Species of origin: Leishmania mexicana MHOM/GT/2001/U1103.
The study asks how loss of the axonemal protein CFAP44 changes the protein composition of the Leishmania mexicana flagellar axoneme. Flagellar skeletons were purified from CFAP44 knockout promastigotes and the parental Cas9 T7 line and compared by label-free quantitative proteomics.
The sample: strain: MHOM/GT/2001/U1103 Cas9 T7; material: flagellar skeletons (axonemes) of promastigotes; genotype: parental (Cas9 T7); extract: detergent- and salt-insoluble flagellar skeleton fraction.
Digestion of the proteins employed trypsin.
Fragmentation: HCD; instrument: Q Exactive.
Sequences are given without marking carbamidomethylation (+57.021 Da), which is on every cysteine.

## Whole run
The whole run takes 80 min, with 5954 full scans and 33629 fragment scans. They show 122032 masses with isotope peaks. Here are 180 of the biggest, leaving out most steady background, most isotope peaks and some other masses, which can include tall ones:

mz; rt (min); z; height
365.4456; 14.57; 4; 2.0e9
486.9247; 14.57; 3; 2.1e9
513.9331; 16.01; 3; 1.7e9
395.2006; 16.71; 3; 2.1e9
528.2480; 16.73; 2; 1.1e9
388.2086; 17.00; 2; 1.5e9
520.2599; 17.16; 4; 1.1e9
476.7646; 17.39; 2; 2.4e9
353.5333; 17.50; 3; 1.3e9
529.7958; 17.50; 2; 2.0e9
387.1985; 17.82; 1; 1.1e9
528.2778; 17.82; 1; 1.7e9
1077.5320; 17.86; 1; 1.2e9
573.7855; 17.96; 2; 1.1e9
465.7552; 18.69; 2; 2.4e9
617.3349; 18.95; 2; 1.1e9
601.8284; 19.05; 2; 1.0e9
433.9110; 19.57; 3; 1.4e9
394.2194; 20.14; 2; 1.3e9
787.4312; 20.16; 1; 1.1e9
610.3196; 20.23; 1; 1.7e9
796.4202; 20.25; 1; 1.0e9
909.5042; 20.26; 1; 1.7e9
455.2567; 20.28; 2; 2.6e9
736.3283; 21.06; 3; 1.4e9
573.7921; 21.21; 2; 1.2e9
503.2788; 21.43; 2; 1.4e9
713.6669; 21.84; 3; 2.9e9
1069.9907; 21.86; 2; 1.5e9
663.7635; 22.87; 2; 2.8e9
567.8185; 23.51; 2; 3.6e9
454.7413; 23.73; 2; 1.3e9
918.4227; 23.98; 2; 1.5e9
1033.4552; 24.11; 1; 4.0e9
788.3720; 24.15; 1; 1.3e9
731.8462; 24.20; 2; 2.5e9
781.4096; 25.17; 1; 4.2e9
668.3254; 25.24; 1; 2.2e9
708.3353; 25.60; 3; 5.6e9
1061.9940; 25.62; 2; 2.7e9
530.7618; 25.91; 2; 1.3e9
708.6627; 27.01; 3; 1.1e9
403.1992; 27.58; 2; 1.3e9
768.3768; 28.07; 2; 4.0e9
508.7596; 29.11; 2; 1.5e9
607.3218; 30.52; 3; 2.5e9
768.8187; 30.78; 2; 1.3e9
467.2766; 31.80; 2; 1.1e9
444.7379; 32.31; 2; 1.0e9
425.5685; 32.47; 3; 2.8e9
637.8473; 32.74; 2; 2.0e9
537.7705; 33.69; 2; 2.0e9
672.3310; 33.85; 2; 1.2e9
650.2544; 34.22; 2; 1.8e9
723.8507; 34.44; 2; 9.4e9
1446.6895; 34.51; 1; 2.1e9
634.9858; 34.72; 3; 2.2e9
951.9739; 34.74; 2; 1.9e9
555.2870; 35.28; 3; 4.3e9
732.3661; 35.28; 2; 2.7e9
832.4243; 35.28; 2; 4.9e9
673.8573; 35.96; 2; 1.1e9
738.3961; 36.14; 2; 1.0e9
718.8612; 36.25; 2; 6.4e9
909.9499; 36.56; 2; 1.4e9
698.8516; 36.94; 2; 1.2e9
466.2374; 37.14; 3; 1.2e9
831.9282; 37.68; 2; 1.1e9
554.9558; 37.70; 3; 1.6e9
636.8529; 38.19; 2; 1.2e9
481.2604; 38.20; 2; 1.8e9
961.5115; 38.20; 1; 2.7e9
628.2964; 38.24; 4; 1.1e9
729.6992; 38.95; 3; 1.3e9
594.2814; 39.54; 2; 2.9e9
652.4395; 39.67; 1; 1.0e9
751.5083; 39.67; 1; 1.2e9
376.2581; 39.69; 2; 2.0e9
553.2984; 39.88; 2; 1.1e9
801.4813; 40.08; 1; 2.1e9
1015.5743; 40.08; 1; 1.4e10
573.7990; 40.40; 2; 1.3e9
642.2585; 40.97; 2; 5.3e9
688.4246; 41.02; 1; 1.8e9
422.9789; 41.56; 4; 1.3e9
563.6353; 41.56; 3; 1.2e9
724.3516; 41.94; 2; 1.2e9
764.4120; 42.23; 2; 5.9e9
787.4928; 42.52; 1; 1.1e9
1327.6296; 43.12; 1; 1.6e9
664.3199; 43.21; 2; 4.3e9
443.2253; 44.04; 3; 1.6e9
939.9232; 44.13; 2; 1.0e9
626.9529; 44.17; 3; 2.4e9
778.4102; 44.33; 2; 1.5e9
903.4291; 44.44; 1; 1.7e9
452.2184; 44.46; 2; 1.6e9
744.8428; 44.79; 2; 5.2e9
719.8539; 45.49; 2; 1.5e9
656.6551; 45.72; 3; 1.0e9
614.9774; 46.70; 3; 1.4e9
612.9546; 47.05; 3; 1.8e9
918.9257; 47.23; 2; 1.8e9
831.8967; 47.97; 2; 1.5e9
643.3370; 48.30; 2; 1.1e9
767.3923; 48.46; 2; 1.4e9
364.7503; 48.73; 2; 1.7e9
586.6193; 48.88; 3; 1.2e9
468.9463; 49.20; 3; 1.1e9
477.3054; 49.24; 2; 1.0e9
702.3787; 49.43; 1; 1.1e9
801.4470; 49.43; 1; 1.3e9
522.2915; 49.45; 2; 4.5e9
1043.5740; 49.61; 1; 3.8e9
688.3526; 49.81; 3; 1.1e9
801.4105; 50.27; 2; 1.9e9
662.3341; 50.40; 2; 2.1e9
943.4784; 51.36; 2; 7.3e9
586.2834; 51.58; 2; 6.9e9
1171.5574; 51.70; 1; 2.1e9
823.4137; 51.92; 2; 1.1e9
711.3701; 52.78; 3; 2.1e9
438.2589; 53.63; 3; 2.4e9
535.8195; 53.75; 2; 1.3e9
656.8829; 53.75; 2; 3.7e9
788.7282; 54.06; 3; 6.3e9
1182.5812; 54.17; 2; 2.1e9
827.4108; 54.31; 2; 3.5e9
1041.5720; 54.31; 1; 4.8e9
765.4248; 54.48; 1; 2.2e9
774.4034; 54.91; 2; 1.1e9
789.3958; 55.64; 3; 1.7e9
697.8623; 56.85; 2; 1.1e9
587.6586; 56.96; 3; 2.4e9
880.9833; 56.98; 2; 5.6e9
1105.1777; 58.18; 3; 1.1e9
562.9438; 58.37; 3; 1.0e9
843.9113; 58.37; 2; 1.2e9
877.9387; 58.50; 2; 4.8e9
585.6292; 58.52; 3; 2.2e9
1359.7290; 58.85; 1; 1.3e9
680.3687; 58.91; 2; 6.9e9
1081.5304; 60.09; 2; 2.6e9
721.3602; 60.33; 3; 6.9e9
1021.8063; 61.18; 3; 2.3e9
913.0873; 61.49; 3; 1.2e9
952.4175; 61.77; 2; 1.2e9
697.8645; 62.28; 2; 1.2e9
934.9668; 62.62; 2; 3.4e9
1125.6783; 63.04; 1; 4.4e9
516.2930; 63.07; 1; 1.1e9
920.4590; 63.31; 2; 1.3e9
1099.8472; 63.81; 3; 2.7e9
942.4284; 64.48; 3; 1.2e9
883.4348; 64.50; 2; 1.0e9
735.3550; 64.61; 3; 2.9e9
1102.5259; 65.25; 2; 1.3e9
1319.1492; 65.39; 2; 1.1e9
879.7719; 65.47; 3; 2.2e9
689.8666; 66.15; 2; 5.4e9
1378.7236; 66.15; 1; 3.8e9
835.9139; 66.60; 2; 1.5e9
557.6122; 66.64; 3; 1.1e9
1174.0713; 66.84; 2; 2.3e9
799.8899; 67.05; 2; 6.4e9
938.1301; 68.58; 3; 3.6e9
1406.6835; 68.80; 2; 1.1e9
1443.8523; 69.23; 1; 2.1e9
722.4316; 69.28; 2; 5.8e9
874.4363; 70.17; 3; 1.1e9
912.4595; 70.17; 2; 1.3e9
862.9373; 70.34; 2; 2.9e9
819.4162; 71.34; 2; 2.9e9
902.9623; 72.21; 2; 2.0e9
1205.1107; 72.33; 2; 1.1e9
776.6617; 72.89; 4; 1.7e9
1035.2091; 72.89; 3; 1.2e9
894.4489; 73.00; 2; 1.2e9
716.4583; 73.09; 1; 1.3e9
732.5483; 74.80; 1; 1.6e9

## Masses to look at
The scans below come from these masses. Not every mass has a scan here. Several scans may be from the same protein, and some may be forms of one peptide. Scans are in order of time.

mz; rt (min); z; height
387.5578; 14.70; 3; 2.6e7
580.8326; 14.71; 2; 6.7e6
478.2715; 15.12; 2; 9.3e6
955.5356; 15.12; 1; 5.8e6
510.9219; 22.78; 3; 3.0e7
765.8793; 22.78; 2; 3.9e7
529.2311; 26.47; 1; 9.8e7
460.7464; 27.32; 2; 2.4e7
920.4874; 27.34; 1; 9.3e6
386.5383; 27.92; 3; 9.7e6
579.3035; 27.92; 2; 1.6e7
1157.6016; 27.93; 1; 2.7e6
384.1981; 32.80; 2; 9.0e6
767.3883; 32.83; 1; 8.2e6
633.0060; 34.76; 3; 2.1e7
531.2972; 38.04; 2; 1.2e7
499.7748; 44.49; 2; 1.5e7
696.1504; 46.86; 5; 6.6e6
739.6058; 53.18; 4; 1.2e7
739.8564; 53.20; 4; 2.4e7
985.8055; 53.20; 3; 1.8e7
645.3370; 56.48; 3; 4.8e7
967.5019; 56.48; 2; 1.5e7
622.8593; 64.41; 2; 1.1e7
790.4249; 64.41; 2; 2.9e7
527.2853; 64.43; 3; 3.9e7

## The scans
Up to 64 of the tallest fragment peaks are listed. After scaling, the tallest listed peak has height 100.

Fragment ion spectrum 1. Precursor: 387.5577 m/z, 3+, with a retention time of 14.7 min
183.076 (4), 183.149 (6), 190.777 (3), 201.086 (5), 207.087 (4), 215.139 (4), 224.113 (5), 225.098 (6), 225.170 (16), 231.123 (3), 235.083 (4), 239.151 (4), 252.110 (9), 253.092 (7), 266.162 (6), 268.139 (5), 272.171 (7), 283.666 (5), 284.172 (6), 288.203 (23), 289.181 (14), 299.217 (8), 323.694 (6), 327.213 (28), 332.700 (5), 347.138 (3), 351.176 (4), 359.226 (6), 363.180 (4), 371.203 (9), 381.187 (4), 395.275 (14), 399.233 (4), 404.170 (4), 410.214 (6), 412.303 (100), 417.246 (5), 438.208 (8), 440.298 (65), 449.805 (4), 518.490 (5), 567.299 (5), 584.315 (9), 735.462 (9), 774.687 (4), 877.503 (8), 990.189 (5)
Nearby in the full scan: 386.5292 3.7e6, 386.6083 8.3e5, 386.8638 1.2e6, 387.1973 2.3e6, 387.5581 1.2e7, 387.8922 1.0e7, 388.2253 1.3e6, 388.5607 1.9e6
Potential peptides:
#1 RIGIHSVNHK (90%)
Protein: Uncharacterized protein (LMXM_28_2890, E9B0B1)
Fragment annotation:
183.076 4 ?
183.149 6 ?
190.777 3 ?
201.086 5 ?
207.087 4 ?
215.139 4 ?
224.113 5 ?
225.098 6 ?
225.170 16 ?
231.123 3 ?
235.083 4 ?
239.151 4 ?
252.110 9 ?
253.092 7 ?
266.162 6 y2-H2O
268.139 5 ?
272.171 7 ?
283.666 5 ?
284.172 6 y2
288.203 23 ?
289.181 14 b5²⁺
299.217 8 a3
323.694 6 b6-H2O²⁺
327.213 28 b3
332.700 5 b6²⁺
347.138 3 ?
351.176 4 int. VNH
359.226 6 ?
363.180 4 ?
371.203 9 ?
381.187 4 y3-NH3
395.275 14 ?
399.233 4 ?
404.170 4 ?
410.214 6 ?
412.303 100 a4
417.246 5 ?
438.208 8 int. HSVN
440.298 65 b4
449.805 4 ?
518.490 5 ?
567.299 5 ?
584.315 9 y5
735.462 9 ?
774.687 4 ?
877.503 8 b8
990.189 5 ?

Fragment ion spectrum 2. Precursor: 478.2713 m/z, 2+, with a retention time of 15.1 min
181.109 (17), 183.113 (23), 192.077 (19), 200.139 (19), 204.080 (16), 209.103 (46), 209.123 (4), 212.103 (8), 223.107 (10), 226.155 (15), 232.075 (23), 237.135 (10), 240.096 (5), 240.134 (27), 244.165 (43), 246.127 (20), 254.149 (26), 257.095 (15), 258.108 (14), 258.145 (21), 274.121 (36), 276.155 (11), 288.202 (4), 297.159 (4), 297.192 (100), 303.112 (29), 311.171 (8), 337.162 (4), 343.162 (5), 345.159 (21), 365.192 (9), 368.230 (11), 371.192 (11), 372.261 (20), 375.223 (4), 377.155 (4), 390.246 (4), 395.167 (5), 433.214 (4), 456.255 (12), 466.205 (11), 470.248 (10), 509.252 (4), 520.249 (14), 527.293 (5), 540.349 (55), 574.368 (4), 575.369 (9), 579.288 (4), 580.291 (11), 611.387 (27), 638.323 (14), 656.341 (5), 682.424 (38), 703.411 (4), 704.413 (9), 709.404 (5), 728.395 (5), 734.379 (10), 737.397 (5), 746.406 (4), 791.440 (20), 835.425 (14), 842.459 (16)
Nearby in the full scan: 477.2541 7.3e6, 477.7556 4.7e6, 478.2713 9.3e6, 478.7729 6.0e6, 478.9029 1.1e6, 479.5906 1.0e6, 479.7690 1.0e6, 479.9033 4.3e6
Potential peptides:
#1 LCAAPAKPK (90%)
Protein: Uncharacterized protein (LMXM_28_2890, E9B0B1)
Fragment annotation:
181.109 17 ?
183.113 23 ?
192.077 19 ?
200.139 19 ?
204.080 16 ?
209.103 46 ?
209.123 4 ?
212.103 8 ?
223.107 10 ?
226.155 15 y2-H2O
232.075 23 ?
237.135 10 ?
240.096 5 ?
240.134 27 int. AAP
244.165 43 y2
246.127 20 a2
254.149 26 ?
257.095 15 ?
258.108 14 ?
258.145 21 ?
274.121 36 b2
276.155 11 ?
288.202 4 ?
297.159 4 ?
297.192 100 int. PAK
303.112 29 int. CAA
311.171 8 int. AAPA
337.162 4 ?
343.162 5 ?
345.159 21 b3
365.192 9 ?
368.230 11 int. APAK
371.192 11 ?
372.261 20 y3
375.223 4 ?
377.155 4 ?
390.246 4 ?
395.167 5 ?
433.214 4 ?
456.255 12 ?
466.205 11 ?
470.248 10 ?
509.252 4 ?
520.249 14 ?
527.293 5 ?
540.349 55 y5
574.368 4 ?
575.369 9 ?
579.288 4 ?
580.291 11 ?
611.387 27 y6
638.323 14 ?
656.341 5 ?
682.424 38 y7
703.411 4 ?
704.413 9 ?
709.404 5 ?
728.395 5 ?
734.379 10 ?
737.397 5 ?
746.406 4 ?
791.440 20 ?
835.425 14 ?
842.459 16 y8
Further peaks fit a co-eluting peptide: AHQELVEK, charge 2, m/z 477.25; its peaks: b2 209.103, y2 276.155, b3 337.162, y3 375.223, b4 466.205, b5 579.288

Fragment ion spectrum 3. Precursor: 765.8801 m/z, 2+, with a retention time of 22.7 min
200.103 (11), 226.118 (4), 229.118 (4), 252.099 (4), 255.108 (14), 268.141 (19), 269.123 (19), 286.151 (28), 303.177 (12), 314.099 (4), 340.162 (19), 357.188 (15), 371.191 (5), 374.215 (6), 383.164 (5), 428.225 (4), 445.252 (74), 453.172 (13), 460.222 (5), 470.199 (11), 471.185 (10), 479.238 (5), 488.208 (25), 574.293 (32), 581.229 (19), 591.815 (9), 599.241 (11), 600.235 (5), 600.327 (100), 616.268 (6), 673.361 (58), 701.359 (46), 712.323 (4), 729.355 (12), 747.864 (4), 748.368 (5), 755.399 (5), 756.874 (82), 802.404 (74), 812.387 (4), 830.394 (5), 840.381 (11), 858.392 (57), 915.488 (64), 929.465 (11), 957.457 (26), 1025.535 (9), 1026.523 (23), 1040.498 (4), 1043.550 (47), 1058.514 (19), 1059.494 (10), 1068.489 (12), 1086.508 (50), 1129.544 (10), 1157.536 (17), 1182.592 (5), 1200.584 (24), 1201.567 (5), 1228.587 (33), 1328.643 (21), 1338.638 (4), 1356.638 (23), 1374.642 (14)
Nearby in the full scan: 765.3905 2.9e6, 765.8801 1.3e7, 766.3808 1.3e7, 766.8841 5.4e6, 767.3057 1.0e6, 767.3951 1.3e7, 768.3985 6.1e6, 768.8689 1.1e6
Potential peptides:
#1 ESDRQLEVEAAQR (99%)
Protein: Uncharacterized protein (LMXM_15_0260, E9AQ27)
Fragment annotation:
200.103 11 int. AQ
226.118 4 ?
229.118 4 int. EV
252.099 4 ?
255.108 14 ?
268.141 19 ?
269.123 19 ?
286.151 28 y2-NH3
303.177 12 y2
314.099 4 b3-H2O
340.162 19 ?
357.188 15 y3-NH3
371.191 5 int. QLE
374.215 6 y3
383.164 5 ?
428.225 4 y4-NH3
445.252 74 y4
453.172 13 ?
460.222 5 ?
470.199 11 b4-H2O
471.185 10 b4-NH3
479.238 5 b8²⁺
488.208 25 b4
574.293 32 y5
581.229 19 ?
591.815 9 y10-NH3²⁺
599.241 11 b5-NH3
600.235 5 ?
600.327 100 y10²⁺
616.268 6 b5
673.361 58 y6
701.359 46 y12²⁺
712.323 4 b6-NH3
729.355 12 b6
747.864 4 ?
748.368 5 ?
755.399 5 ?
756.874 82 prec-H2O²⁺
802.404 74 y7
812.387 4 ?
830.394 5 a7
840.381 11 b7-H2O
858.392 57 b7
915.488 64 y8
929.465 11 a8
957.457 26 b8
1025.535 9 y9-H2O
1026.523 23 y9-NH3
1040.498 4 ?
1043.550 47 y9
1058.514 19 a9
1059.494 10 ?
1068.489 12 b9-H2O
1086.508 50 b9
1129.544 10 a10
1157.536 17 b10
1182.592 5 ?
1200.584 24 a11
1201.567 5 ?
1228.587 33 b11
1328.643 21 a12
1338.638 4 b12-H2O
1356.638 23 b12
1374.642 14 ?

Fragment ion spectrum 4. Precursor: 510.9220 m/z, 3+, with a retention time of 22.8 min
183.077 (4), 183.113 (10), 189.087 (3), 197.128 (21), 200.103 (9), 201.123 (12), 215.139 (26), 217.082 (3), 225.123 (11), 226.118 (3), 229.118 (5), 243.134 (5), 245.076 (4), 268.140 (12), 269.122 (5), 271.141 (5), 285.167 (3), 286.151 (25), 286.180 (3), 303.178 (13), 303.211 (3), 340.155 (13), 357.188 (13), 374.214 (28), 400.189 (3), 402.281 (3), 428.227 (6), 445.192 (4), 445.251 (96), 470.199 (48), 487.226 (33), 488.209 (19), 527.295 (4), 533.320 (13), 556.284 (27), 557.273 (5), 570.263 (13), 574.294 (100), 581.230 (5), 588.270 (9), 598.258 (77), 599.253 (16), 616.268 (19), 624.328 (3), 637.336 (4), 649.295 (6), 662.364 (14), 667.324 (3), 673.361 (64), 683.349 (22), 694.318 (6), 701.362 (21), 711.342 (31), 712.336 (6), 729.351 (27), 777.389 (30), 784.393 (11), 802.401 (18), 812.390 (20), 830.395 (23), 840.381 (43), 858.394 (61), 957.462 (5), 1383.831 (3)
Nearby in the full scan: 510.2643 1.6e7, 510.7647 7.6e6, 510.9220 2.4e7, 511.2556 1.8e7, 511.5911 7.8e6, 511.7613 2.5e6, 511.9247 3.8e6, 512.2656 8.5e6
Same neutral mass as scan 3, in a different charge state and at about the same time. The peaks in common include scan 3's b8, y2, y3, y4, y5, y6, y7 and y12²⁺.
Potential peptides:
#1 ESDRQLEVEAAQR (99%)
Protein: Uncharacterized protein (LMXM_15_0260, E9AQ27)
Fragment annotation:
183.077 4 ?
183.113 10 ?
189.087 3 a2
197.128 21 ?
200.103 9 int. AQ
201.123 12 int. EV-CO
215.139 26 ?
217.082 3 b2
225.123 11 ?
226.118 3 ?
229.118 5 int. EV
243.134 5 ?
245.076 4 ?
268.140 12 ?
269.122 5 ?
271.141 5 int. AAQ
285.167 3 y2-H2O
286.151 25 y2-NH3
286.180 3 ?
303.178 13 y2
303.211 3 ?
340.155 13 ?
357.188 13 y3-NH3
374.214 28 y3
400.189 3 ?
402.281 3 ?
428.227 6 y4-NH3
445.192 4 ?
445.251 96 y4
470.199 48 b4-H2O
487.226 33 int. SDRQ
488.209 19 b4
527.295 4 int. RQLE
533.320 13 ?
556.284 27 y5-H2O
557.273 5 y5-NH3
570.263 13 ?
574.294 100 y5
581.230 5 ?
588.270 9 a5
598.258 77 b5-H2O
599.253 16 ?
616.268 19 b5
624.328 3 ?
637.336 4 ?
649.295 6 ?
662.364 14 ?
667.324 3 ?
673.361 64 y6
683.349 22 ?
694.318 6 ?
701.362 21 y12²⁺
711.342 31 b6-H2O
712.336 6 ?
729.351 27 b6
777.389 30 ?
784.393 11 y7-H2O
802.401 18 y7
812.390 20 ?
830.395 23 a7
840.381 43 b7-H2O
858.394 61 b7
957.462 5 b8
1383.831 3 ?
Further peaks fit a co-eluting peptide: ELDEMVRK, charge 2, m/z 510.26; its peaks: b2 243.134, y2 303.211, y3 402.281, y4 533.320, y5 662.364, y6 777.389

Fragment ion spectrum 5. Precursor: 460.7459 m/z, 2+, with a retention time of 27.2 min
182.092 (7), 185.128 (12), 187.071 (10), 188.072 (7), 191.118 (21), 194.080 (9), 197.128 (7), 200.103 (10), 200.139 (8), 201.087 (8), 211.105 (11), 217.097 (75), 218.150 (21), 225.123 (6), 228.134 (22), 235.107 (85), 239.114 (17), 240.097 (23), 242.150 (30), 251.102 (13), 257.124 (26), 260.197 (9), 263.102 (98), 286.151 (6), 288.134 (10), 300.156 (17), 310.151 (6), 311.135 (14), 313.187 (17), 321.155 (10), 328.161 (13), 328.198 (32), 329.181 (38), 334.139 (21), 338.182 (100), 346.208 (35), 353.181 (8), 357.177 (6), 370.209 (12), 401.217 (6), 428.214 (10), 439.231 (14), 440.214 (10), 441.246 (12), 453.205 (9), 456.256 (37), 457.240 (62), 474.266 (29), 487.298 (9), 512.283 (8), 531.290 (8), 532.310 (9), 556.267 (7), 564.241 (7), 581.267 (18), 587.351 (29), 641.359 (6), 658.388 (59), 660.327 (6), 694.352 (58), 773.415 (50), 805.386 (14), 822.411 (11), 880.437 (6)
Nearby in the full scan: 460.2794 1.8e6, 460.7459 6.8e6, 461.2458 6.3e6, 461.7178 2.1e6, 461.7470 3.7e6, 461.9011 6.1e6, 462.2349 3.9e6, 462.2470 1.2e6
Potential peptides:
#1 FDALQQAK (99%)
Protein: Uncharacterized protein (LMXM_28_2890, E9B0B1)
Fragment annotation:
182.092 7 ?
185.128 12 ?
187.071 10 ?
188.072 7 ?
191.118 21 ?
194.080 9 ?
197.128 7 ?
200.103 10 ?
200.139 8 y2-H2O
201.087 8 ?
211.105 11 ?
217.097 75 ?
218.150 21 y2
225.123 6 ?
228.134 22 ?
235.107 85 a2
239.114 17 ?
240.097 23 ?
242.150 30 ?
251.102 13 ?
257.124 26 ?
260.197 9 ?
263.102 98 b2
286.151 6 ?
288.134 10 ?
300.156 17 int. DAL
310.151 6 ?
311.135 14 ?
313.187 17 int. ALQ
321.155 10 ?
328.161 13 int. QQA
328.198 32 y3-H2O
329.181 38 y3-NH3
334.139 21 b3
338.182 100 ?
346.208 35 y3
353.181 8 ?
357.177 6 ?
370.209 12 int. LQQ
401.217 6 ?
428.214 10 int. DALQ
439.231 14 ?
440.214 10 ?
441.246 12 int. ALQQ
453.205 9 ?
456.256 37 y4-H2O
457.240 62 y4-NH3
474.266 29 y4
487.298 9 ?
512.283 8 ?
531.290 8 ?
532.310 9 ?
556.267 7 ?
564.241 7 ?
581.267 18 ?
587.351 29 y5
641.359 6 y6-NH3
658.388 59 y6
660.327 6 ?
694.352 58 ?
773.415 50 y7
805.386 14 ?
822.411 11 ?
880.437 6 ?

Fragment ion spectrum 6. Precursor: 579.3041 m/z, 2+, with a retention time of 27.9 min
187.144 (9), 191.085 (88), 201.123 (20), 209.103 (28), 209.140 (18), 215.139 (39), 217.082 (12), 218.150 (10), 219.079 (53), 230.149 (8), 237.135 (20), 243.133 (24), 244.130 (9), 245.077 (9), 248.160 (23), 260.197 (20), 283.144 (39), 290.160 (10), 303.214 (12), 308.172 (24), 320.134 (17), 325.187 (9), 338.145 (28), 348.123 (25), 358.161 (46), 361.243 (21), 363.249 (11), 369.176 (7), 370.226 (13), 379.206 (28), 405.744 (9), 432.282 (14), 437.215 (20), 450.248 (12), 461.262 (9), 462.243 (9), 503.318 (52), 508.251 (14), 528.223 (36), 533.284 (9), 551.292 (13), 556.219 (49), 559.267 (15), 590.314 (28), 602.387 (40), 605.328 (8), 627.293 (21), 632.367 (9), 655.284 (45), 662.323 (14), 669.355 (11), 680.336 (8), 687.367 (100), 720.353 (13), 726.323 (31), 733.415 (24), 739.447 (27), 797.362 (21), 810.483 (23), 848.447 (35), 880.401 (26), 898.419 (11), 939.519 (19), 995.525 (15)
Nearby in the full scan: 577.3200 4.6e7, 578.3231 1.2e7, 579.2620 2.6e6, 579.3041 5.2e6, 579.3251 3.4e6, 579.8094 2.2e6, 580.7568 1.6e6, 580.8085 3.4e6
Potential peptides:
#1 SMEAHVAATLK (99%)
Protein: Uncharacterized protein (LMXM_15_0260, E9AQ27)
Fragment annotation:
187.144 9 int. TL-CO
191.085 88 a2
201.123 20 ?
209.103 28 int. AH
209.140 18 int. HV-CO
215.139 39 int. TL
217.082 12 ?
218.150 10 ?
219.079 53 b2
230.149 8 ?
237.135 20 int. HV
243.133 24 ?
244.130 9 int. AAT
245.077 9 ?
248.160 23 ?
260.197 20 y2
283.144 39 ?
290.160 10 ?
303.214 12 ?
308.172 24 int. AHV
320.134 17 int. EAH-H2O
325.187 9 ?
338.145 28 int. EAH
348.123 25 b3
358.161 46 ?
361.243 21 y3
363.249 11 ?
369.176 7 ?
370.226 13 y7²⁺
379.206 28 int. AHVA
405.744 9 y8²⁺
432.282 14 y4
437.215 20 int. EAHV
450.248 12 ?
461.262 9 y9-H2O²⁺
462.243 9 ?
503.318 52 y5
508.251 14 ?
528.223 36 a5
533.284 9 ?
551.292 13 ?
556.219 49 b5
559.267 15 ?
590.314 28 ?
602.387 40 y6
605.328 8 ?
627.293 21 a6
632.367 9 ?
655.284 45 b6
662.323 14 ?
669.355 11 ?
680.336 8 ?
687.367 100 ?
720.353 13 ?
726.323 31 b7
733.415 24 ?
739.447 27 y7
797.362 21 b8
810.483 23 y8
848.447 35 ?
880.401 26 b9-H2O
898.419 11 ?
939.519 19 y9
995.525 15 ?

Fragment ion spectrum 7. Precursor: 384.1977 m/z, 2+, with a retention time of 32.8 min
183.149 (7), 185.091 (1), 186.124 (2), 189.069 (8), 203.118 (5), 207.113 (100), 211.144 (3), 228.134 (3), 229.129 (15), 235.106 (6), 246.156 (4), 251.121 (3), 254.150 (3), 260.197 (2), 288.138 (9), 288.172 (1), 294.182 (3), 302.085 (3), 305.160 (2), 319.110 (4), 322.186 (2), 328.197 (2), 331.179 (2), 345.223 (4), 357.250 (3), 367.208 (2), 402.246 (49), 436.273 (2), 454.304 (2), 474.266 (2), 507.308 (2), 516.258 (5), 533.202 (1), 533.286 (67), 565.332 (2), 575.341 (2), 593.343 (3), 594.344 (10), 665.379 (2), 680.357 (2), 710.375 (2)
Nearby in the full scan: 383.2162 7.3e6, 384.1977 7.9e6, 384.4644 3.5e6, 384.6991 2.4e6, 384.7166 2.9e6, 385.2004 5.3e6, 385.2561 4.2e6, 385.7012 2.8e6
Potential peptides:
#1 SFMGVAR (99%)
Protein: Uncharacterized protein (LMXM_28_2890, E9B0B1)
Fragment annotation:
183.149 7 ?
185.091 1 ?
186.124 2 ?
189.069 8 int. MG
203.118 5 ?
207.113 100 a2
211.144 3 ?
228.134 3 int. GVA
229.129 15 y2-NH3
235.106 6 b2
246.156 4 y2
251.121 3 ?
254.150 3 ?
260.197 2 ?
288.138 9 int. MGV
288.172 1 ?
294.182 3 ?
302.085 3 ?
305.160 2 ?
319.110 4 ?
322.186 2 ?
328.197 2 y3-NH3
331.179 2 ?
345.223 4 y3
357.250 3 ?
367.208 2 ?
402.246 49 y4
436.273 2 ?
454.304 2 ?
474.266 2 ?
507.308 2 ?
516.258 5 y5-NH3
533.202 1 ?
533.286 67 y5
565.332 2 ?
575.341 2 ?
593.343 3 ?
594.344 10 ?
665.379 2 ?
680.357 2 y6
710.375 2 ?

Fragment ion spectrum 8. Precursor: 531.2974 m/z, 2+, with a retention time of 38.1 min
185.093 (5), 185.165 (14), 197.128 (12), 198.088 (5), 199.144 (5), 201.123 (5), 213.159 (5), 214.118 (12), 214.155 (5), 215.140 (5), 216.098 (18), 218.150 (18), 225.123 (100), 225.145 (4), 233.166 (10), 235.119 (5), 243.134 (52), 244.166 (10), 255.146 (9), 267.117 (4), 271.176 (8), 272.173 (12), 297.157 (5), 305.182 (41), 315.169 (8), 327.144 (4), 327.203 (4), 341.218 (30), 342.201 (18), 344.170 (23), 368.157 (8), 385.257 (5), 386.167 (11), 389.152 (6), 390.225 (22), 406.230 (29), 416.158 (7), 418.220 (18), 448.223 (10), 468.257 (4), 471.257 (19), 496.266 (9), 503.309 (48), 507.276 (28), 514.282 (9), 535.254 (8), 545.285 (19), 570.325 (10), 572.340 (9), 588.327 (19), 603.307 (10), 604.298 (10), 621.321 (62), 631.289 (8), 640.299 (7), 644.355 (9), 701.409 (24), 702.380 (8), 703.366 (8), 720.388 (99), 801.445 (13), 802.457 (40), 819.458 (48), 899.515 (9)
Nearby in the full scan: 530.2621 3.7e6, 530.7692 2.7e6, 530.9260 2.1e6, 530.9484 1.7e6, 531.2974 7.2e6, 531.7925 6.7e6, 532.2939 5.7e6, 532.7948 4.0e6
Potential peptides:
#1 (ac)-SIVVNTTSAK (99%)
Protein: Uncharacterized protein (LMXM_28_2890, E9B0B1)
Fragment annotation:
185.093 5 ?
185.165 14 int. IV-CO
197.128 12 ?
198.088 5 int. NT-H2O
199.144 5 int. VV
201.123 5 y2-NH3
213.159 5 int. IV
214.118 12 int. VN
214.155 5 ?
215.140 5 a2
216.098 18 int. NT
218.150 18 y2
225.123 100 b2-H2O
225.145 4 ?
233.166 10 ?
235.119 5 ?
243.134 52 b2
244.166 10 ?
255.146 9 ?
267.117 4 ?
271.176 8 ?
272.173 12 ?
297.157 5 int. VNT-H2O
305.182 41 y3
315.169 8 int. VNT
327.144 4 ?
327.203 4 ?
341.218 30 ?
342.201 18 b3
344.170 23 ?
368.157 8 ?
385.257 5 ?
386.167 11 ?
389.152 6 ?
390.225 22 ?
406.230 29 y4
416.158 7 ?
418.220 18 ?
448.223 10 ?
468.257 4 ?
471.257 19 ?
496.266 9 ?
503.309 48 ?
507.276 28 y5
514.282 9 ?
535.254 8 ?
545.285 19 ?
570.325 10 ?
572.340 9 ?
588.327 19 ?
603.307 10 y6-H2O
604.298 10 y6-NH3
621.321 62 y6
631.289 8 ?
640.299 7 ?
644.355 9 ?
701.409 24 ?
702.380 8 y7-H2O
703.366 8 y7-NH3
720.388 99 y7
801.445 13 y8-H2O
802.457 40 ?
819.458 48 y8
899.515 9 ?

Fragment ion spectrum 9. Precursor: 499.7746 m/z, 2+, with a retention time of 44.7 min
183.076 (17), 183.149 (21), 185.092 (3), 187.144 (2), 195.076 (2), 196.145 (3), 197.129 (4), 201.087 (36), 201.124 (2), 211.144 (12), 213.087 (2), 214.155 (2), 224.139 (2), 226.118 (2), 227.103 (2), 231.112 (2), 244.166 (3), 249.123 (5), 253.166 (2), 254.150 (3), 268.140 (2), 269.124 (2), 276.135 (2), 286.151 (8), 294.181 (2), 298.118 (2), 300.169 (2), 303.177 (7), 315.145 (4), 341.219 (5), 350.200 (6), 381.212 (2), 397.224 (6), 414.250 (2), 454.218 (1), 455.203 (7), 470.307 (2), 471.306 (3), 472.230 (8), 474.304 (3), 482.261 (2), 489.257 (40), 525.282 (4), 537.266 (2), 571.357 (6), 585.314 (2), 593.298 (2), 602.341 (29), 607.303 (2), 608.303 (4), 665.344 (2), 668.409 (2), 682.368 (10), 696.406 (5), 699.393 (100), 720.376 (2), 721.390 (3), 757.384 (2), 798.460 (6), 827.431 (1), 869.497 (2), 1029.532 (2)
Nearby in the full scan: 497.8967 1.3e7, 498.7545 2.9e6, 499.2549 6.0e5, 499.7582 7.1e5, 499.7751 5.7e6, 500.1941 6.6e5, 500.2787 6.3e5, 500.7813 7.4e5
Potential peptides:
#1 EAVPLWQR (99%)
Protein: Uncharacterized protein (LMXM_28_2890, E9B0B1)
Fragment annotation:
183.076 17 b2-H2O
183.149 21 int. PL-CO
185.092 3 ?
187.144 2 ?
195.076 2 ?
196.145 3 ?
197.129 4 int. VP
201.087 36 b2
201.124 2 ?
211.144 12 int. PL
213.087 2 ?
214.155 2 ?
224.139 2 ?
226.118 2 ?
227.103 2 ?
231.112 2 ?
244.166 3 ?
249.123 5 ?
253.166 2 ?
254.150 3 ?
268.140 2 ?
269.124 2 ?
276.135 2 ?
286.151 8 y2-NH3
294.181 2 ?
298.118 2 ?
300.169 2 int. LW
303.177 7 y2
315.145 4 int. WQ
341.219 5 ?
350.200 6 y5²⁺
381.212 2 ?
397.224 6 int. PLW
414.250 2 ?
454.218 1 ?
455.203 7 ?
470.307 2 ?
471.306 3 ?
472.230 8 y3-NH3
474.304 3 ?
482.261 2 ?
489.257 40 y3
525.282 4 int. PLWQ
537.266 2 ?
571.357 6 ?
585.314 2 y4-NH3
593.298 2 ?
602.341 29 y4
607.303 2 ?
608.303 4 ?
665.344 2 ?
668.409 2 ?
682.368 10 y5-NH3
696.406 5 ?
699.393 100 y5
720.376 2 ?
721.390 3 ?
757.384 2 ?
798.460 6 y6
827.431 1 ?
869.497 2 y7
1029.532 2 ?

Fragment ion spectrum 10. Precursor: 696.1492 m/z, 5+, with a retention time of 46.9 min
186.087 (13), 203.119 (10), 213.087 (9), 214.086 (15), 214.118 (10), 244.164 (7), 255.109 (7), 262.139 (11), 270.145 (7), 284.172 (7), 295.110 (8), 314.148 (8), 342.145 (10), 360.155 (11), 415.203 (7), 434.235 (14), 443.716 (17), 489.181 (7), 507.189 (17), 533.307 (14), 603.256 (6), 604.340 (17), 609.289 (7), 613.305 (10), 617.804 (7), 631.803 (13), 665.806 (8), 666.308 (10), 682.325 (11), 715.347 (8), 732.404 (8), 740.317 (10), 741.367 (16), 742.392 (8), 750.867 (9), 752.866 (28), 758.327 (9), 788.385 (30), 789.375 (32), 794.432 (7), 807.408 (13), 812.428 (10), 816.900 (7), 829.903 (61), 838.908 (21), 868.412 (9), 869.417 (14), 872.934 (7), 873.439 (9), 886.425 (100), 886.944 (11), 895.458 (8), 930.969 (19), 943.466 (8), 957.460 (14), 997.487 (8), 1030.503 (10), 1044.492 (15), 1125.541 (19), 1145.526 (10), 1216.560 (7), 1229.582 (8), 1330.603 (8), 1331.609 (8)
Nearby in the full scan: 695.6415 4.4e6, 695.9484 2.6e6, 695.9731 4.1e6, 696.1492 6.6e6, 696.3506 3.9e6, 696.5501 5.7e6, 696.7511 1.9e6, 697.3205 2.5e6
Potential peptides:
#1 RAEQQQQQQHELATIAVSTVNASAPPYNMHK as its M+1 isotope (99%)
Protein: Uncharacterized protein (LMXM_15_0260, E9AQ27)
Fragment annotation:
186.087 13 int. NA
203.119 10 ?
213.087 9 ?
214.086 15 ?
214.118 10 int. VN
244.164 7 ?
255.109 7 ?
262.139 11 ?
270.145 7 ?
284.172 7 y2
295.110 8 ?
314.148 8 ?
342.145 10 ?
360.155 11 ?
415.203 7 ?
434.235 14 ?
443.716 17 y7²⁺
489.181 7 ?
507.189 17 ?
533.307 14 ?
603.256 6 int. PPYNM
604.340 17 ?
609.289 7 ?
613.305 10 b5
617.804 7 ?
631.803 13 b10²⁺
665.806 8 ?
666.308 10 ?
682.325 11 ?
715.347 8 y13²⁺
732.404 8 ?
740.317 10 int. PPYNMH
741.367 16 b6
742.392 8 ?
750.867 9 ?
752.866 28 b12²⁺
758.327 9 ?
788.385 30 b13²⁺
789.375 32 y6
794.432 7 ?
807.408 13 ?
812.428 10 ?
816.900 7 ?
829.903 61 b14-H2O²⁺
838.908 21 b14²⁺
868.412 9 ?
869.417 14 b7
872.934 7 ?
873.439 9 ?
886.425 100 y7
886.944 11 b15-NH3²⁺
895.458 8 b15²⁺
930.969 19 b16²⁺
943.466 8 ?
957.460 14 y8
997.487 8 b8
1030.503 10 ?
1044.492 15 y9
1125.541 19 b9
1145.526 10 ?
1216.560 7 ?
1229.582 8 y11
1330.603 8 ?
1331.609 8 ?

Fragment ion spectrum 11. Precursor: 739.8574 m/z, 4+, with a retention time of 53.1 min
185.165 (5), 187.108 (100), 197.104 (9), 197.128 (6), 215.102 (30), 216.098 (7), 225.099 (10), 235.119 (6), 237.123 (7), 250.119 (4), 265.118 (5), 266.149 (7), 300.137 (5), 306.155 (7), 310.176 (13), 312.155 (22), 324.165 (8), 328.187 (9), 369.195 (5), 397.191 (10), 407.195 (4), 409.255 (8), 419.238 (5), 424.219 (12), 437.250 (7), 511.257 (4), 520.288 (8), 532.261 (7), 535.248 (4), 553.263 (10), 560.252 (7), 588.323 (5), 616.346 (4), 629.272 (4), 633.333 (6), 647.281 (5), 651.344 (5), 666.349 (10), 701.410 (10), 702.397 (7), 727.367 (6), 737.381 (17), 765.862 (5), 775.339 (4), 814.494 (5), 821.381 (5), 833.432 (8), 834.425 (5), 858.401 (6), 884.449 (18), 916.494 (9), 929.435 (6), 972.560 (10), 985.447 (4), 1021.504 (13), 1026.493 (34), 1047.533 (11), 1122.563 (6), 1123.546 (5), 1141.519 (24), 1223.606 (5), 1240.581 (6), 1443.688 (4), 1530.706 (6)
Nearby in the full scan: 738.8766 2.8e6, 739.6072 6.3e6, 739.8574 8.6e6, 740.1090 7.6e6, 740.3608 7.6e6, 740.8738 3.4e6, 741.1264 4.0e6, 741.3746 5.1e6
Potential peptides:
#1 DVIVSHPPAMYSQSGYTTHFALENYK as its M+1 isotope (98%)
Protein: Uncharacterized protein (LMXM_15_0260, E9AQ27)
Fragment annotation:
185.165 5 ?
187.108 100 a2
197.104 9 int. SH-CO
197.128 6 ?
215.102 30 b2
216.098 7 int. SQ
225.099 10 int. SH
235.119 6 int. HP
237.123 7 int. YT-CO
250.119 4 ?
265.118 5 int. YT
266.149 7 int. PPA
300.137 5 int. PAM
306.155 7 int. VSH-H2O
310.176 13 y2
312.155 22 ?
324.165 8 int. VSH
328.187 9 b3
369.195 5 y6²⁺
397.191 10 int. PPAM
407.195 4 y3-NH3
409.255 8 ?
419.238 5 ?
424.219 12 y3
437.250 7 int. IVSH
511.257 4 y8²⁺
520.288 8 ?
532.261 7 ?
535.248 4 y4-H2O
553.263 10 y4
560.252 7 int. PPAMY
588.323 5 ?
616.346 4 ?
629.272 4 ?
633.333 6 b6-H2O
647.281 5 int. PPAMYS
651.344 5 b6
666.349 10 y5
701.410 10 ?
702.397 7 ?
727.367 6 ?
737.381 17 y6
765.862 5 y13²⁺
775.339 4 ?
814.494 5 ?
821.381 5 y14-NH3²⁺
833.432 8 ?
834.425 5 ?
858.401 6 b16-NH3²⁺
884.449 18 y7
916.494 9 b9
929.435 6 ?
972.560 10 ?
985.447 4 ?
1021.504 13 y8
1026.493 34 ?
1047.533 11 b10
1122.563 6 y9
1123.546 5 ?
1141.519 24 ?
1223.606 5 y10
1240.581 6 ?
1443.688 4 y12
1530.706 6 y13

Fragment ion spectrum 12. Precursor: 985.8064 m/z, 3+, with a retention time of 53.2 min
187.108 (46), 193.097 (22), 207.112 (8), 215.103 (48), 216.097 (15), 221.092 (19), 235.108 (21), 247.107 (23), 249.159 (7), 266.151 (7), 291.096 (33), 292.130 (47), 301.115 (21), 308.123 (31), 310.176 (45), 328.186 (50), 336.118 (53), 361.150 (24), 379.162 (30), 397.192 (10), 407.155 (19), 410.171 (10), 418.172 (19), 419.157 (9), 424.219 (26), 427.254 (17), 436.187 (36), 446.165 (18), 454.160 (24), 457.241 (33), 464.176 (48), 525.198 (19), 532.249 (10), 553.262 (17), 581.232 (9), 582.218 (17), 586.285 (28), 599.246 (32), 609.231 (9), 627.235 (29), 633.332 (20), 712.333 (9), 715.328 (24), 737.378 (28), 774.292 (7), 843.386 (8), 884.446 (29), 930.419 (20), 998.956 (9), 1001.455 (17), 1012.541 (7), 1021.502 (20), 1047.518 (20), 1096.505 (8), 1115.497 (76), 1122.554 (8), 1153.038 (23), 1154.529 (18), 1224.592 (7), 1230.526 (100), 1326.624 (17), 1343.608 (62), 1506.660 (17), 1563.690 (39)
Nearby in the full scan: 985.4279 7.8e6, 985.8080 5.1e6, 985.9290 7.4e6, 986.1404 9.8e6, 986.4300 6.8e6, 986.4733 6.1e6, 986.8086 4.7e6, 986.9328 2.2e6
Potential peptides:
#1 DVIVSHPPAMYSQSGYTTHFALENYK (90%)
Protein: Uncharacterized protein (LMXM_15_0260, E9AQ27)
Fragment annotation:
187.108 46 a2
193.097 22 ?
207.112 8 ?
215.103 48 b2
216.097 15 ?
221.092 19 ?
235.108 21 ?
247.107 23 ?
249.159 7 ?
266.151 7 int. PPA
291.096 33 ?
292.130 47 ?
301.115 21 ?
308.123 31 int. SGY
310.176 45 y2
328.186 50 b3
336.118 53 ?
361.150 24 int. YSQ-H2O
379.162 30 int. YSQ
397.192 10 int. PPAM
407.155 19 int. ENY
410.171 10 ?
418.172 19 ?
419.157 9 ?
424.219 26 y3
427.254 17 b4
436.187 36 ?
446.165 18 ?
454.160 24 ?
457.241 33 ?
464.176 48 ?
525.198 19 ?
532.249 10 ?
553.262 17 y4
581.232 9 ?
582.218 17 ?
586.285 28 ?
599.246 32 ?
609.231 9 ?
627.235 29 ?
633.332 20 b6-H2O
712.333 9 ?
715.328 24 ?
737.378 28 y6
774.292 7 ?
843.386 8 ?
884.446 29 y7
930.419 20 ?
998.956 9 ?
1001.455 17 ?
1012.541 7 ?
1021.502 20 y8
1047.518 20 b10
1096.505 8 ?
1115.497 76 ?
1122.554 8 y9
1153.038 23 y20²⁺
1154.529 18 ?
1224.592 7 ?
1230.526 100 ?
1326.624 17 ?
1343.608 62 ?
1506.660 17 ?
1563.690 39 ?

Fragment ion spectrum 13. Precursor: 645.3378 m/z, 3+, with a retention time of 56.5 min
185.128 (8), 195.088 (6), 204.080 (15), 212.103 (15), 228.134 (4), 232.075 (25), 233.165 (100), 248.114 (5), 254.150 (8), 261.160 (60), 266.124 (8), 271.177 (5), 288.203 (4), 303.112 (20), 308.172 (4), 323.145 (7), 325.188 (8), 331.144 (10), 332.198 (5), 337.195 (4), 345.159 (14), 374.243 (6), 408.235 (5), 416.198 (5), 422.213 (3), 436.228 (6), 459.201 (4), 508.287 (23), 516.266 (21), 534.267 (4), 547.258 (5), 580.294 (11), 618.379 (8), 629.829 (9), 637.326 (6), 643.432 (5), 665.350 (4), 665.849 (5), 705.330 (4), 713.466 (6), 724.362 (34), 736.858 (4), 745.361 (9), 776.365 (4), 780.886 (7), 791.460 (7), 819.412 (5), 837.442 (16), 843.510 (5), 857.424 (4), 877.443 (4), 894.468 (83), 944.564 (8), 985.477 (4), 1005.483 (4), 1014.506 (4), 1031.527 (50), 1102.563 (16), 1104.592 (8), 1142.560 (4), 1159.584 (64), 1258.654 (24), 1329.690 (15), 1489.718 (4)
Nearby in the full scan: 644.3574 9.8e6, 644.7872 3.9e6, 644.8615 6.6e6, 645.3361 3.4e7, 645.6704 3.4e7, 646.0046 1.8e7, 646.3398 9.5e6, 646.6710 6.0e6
Potential peptides:
#1 IFLACAVGAHGISEGYLR (99%)
Protein: Uncharacterized protein (LMXM_28_2890, E9B0B1)
Fragment annotation:
185.128 8 int. LA
195.088 6 int. HG
204.080 15 int. AC-CO
212.103 15 ?
228.134 4 int. AVG
232.075 25 int. AC
233.165 100 a2
248.114 5 ?
254.150 8 ?
261.160 60 b2
266.124 8 int. GAH
271.177 5 y2-NH3
288.203 4 y2
303.112 20 int. ACA
308.172 4 int. HGI
323.145 7 int. GAHG
325.188 8 ?
331.144 10 int. CAV
332.198 5 int. FLA
337.195 4 ?
345.159 14 int. LAC
374.243 6 b3
408.235 5 ?
416.198 5 int. LACA
422.213 3 ?
436.228 6 ?
459.201 4 ?
508.287 23 y4
516.266 21 y9²⁺
534.267 4 ?
547.258 5 ?
580.294 11 y11²⁺
618.379 8 ?
629.829 9 y12²⁺
637.326 6 y5
643.432 5 ?
665.350 4 y13²⁺
665.849 5 y13²⁺ M+1
705.330 4 ?
713.466 6 ?
724.362 34 y6
736.858 4 ?
745.361 9 y14²⁺
776.365 4 ?
780.886 7 y15²⁺
791.460 7 ?
819.412 5 ?
837.442 16 y7
843.510 5 ?
857.424 4 ?
877.443 4 y8-NH3
894.468 83 y8
944.564 8 ?
985.477 4 ?
1005.483 4 ?
1014.506 4 y9-NH3
1031.527 50 y9
1102.563 16 y10
1104.592 8 ?
1142.560 4 y11-NH3
1159.584 64 y11
1258.654 24 y12
1329.690 15 y13
1489.718 4 y14

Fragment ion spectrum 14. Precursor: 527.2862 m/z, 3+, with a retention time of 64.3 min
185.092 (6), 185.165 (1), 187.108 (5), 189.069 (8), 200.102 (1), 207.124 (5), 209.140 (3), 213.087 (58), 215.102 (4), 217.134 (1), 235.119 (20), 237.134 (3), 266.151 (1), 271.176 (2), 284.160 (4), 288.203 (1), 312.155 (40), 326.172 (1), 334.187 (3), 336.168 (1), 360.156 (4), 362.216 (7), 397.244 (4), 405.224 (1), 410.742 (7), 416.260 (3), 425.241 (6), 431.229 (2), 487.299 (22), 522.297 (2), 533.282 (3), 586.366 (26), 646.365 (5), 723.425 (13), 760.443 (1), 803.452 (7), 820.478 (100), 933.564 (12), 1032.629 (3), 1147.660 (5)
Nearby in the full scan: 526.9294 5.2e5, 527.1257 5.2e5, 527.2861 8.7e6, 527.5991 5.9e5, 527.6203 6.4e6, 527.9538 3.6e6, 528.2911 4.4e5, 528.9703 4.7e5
Potential peptides:
#1 GMFPDVLPHVAQLR (99%)
Protein: Uncharacterized protein (LMXM_28_2890, E9B0B1)
Fragment annotation:
185.092 6 int. PD-CO
185.165 1 ?
187.108 5 int. DV-CO
189.069 8 b2
200.102 1 int. AQ
207.124 5 int. PH-CO
209.140 3 int. HV-CO
213.087 58 int. PD
215.102 4 int. DV
217.134 1 ?
235.119 20 int. PH
237.134 3 int. HV
266.151 1 ?
271.176 2 y2-NH3
284.160 4 ?
288.203 1 y2
312.155 40 int. PDV
326.172 1 ?
334.187 3 int. PHV
336.168 1 ?
360.156 4 int. FPD
362.216 7 y6²⁺
397.244 4 ?
405.224 1 int. PHVA
410.742 7 y7²⁺
416.260 3 y3
425.241 6 int. PDVL
431.229 2 ?
487.299 22 y4
522.297 2 ?
533.282 3 int. PHVAQ
586.366 26 y5
646.365 5 int. PHVAQL
723.425 13 y6
760.443 1 ?
803.452 7 y7-NH3
820.478 100 y7
933.564 12 y8
1032.629 3 y9
1147.660 5 y10

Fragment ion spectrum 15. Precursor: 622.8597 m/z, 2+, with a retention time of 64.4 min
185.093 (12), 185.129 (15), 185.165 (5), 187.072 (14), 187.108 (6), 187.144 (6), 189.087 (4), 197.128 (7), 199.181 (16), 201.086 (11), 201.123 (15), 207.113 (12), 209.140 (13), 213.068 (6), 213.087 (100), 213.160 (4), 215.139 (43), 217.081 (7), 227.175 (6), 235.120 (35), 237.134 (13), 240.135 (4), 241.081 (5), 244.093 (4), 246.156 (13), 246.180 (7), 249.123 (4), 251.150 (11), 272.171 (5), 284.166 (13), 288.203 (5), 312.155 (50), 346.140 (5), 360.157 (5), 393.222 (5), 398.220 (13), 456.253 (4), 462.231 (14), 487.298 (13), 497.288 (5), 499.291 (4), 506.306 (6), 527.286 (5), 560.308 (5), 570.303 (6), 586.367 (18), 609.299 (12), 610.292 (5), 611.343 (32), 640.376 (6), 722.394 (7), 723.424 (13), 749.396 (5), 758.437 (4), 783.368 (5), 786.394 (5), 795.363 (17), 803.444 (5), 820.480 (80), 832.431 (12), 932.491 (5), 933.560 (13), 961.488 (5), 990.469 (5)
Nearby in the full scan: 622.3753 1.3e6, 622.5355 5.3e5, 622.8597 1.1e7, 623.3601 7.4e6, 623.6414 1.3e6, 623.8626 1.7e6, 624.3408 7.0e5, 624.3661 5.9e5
Against scan 14, the neutral mass is about 335.13 Da lighter. The two peak together, so the shorter may have broken off the longer in the ion source. Recurring here: that scan's y2, y4, y5, y6, y7 and y8.
Potential peptides:
#1 PDVLPHVAQLR (99%)
Protein: Uncharacterized protein (LMXM_28_2890, E9B0B1)
Fragment annotation:
185.093 12 a2
185.129 15 ?
185.165 5 int. VL-CO
187.072 14 ?
187.108 6 ?
187.144 6 ?
189.087 4 ?
197.128 7 ?
199.181 16 ?
201.086 11 ?
201.123 15 ?
207.113 12 ?
209.140 13 int. HV-CO
213.068 6 ?
213.087 100 b2
213.160 4 int. VL
215.139 43 ?
217.081 7 ?
227.175 6 ?
235.120 35 int. PH
237.134 13 int. HV
240.135 4 ?
241.081 5 ?
244.093 4 ?
246.156 13 ?
246.180 7 ?
249.123 4 ?
251.150 11 ?
272.171 5 ?
284.166 13 ?
288.203 5 y2
312.155 50 b3
346.140 5 ?
360.157 5 ?
393.222 5 ?
398.220 13 ?
456.253 4 ?
462.231 14 ?
487.298 13 y4
497.288 5 ?
499.291 4 ?
506.306 6 ?
527.286 5 b10-NH3²⁺
560.308 5 ?
570.303 6 ?
586.367 18 y5
609.299 12 ?
610.292 5 ?
611.343 32 ?
640.376 6 ?
722.394 7 ?
723.424 13 y6
749.396 5 ?
758.437 4 ?
783.368 5 ?
786.394 5 ?
795.363 17 ?
803.444 5 ?
820.480 80 y7
832.431 12 ?
932.491 5 ?
933.560 13 y8
961.488 5 ?
990.469 5 ?

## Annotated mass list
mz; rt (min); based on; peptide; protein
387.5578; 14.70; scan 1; RIGIHSVNHK; Uncharacterized protein (E9B0B1)
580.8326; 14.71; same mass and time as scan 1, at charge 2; RIGIHSVNHK; Uncharacterized protein (E9B0B1)
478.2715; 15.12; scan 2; LCAAPAKPK; Uncharacterized protein (E9B0B1)
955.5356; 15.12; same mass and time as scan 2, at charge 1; LCAAPAKPK; Uncharacterized protein (E9B0B1)
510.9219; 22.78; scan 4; ESDRQLEVEAAQR; Uncharacterized protein (E9AQ27)
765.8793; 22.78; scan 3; ESDRQLEVEAAQR; Uncharacterized protein (E9AQ27)
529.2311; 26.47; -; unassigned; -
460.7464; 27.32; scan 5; FDALQQAK; Uncharacterized protein (E9B0B1)
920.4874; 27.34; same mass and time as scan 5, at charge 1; FDALQQAK; Uncharacterized protein (E9B0B1)
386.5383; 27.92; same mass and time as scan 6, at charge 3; SMEAHVAATLK; Uncharacterized protein (E9AQ27)
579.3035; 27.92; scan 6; SMEAHVAATLK; Uncharacterized protein (E9AQ27)
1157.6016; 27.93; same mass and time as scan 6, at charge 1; SMEAHVAATLK; Uncharacterized protein (E9AQ27)
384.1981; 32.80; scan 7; SFMGVAR; Uncharacterized protein (E9B0B1)
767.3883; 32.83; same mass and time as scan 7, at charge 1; SFMGVAR; Uncharacterized protein (E9B0B1)
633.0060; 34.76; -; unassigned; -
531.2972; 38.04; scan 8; (ac)-SIVVNTTSAK; Uncharacterized protein (E9B0B1)
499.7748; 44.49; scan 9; EAVPLWQR; Uncharacterized protein (E9B0B1)
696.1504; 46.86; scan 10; RAEQQQQQQHELATIAVSTVNASAPPYNMHK as its M+1 isotope; Uncharacterized protein (E9AQ27)
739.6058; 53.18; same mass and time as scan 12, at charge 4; DVIVSHPPAMYSQSGYTTHFALENYK; Uncharacterized protein (E9AQ27)
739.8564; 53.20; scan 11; DVIVSHPPAMYSQSGYTTHFALENYK as its M+1 isotope; Uncharacterized protein (E9AQ27)
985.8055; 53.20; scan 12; DVIVSHPPAMYSQSGYTTHFALENYK; Uncharacterized protein (E9AQ27)
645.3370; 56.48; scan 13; IFLACAVGAHGISEGYLR; Uncharacterized protein (E9B0B1)
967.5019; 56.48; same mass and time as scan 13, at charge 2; IFLACAVGAHGISEGYLR; Uncharacterized protein (E9B0B1)
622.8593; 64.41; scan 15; PDVLPHVAQLR; Uncharacterized protein (E9B0B1)
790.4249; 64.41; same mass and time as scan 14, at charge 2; GMFPDVLPHVAQLR; Uncharacterized protein (E9B0B1)
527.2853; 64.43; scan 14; GMFPDVLPHVAQLR; Uncharacterized protein (E9B0B1)

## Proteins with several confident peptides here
- Scans 1, 2, 5, 7, 8, 9, 13, 14 and 15: 9 peptides of Uncharacterized protein (LMXM_28_2890, E9B0B1). These scans cover residues 2-11, 99-108, 117-125, 153-159, 215-228, 234-241, 249-256 and 275-292 of its 385 residues.
- Scans 3, 4, 6, 10, 11 and 12: 4 peptides of Uncharacterized protein (LMXM_15_0260, E9AQ27). These scans cover residues 6-31, 130-142 and 154-195 of its 480 residues.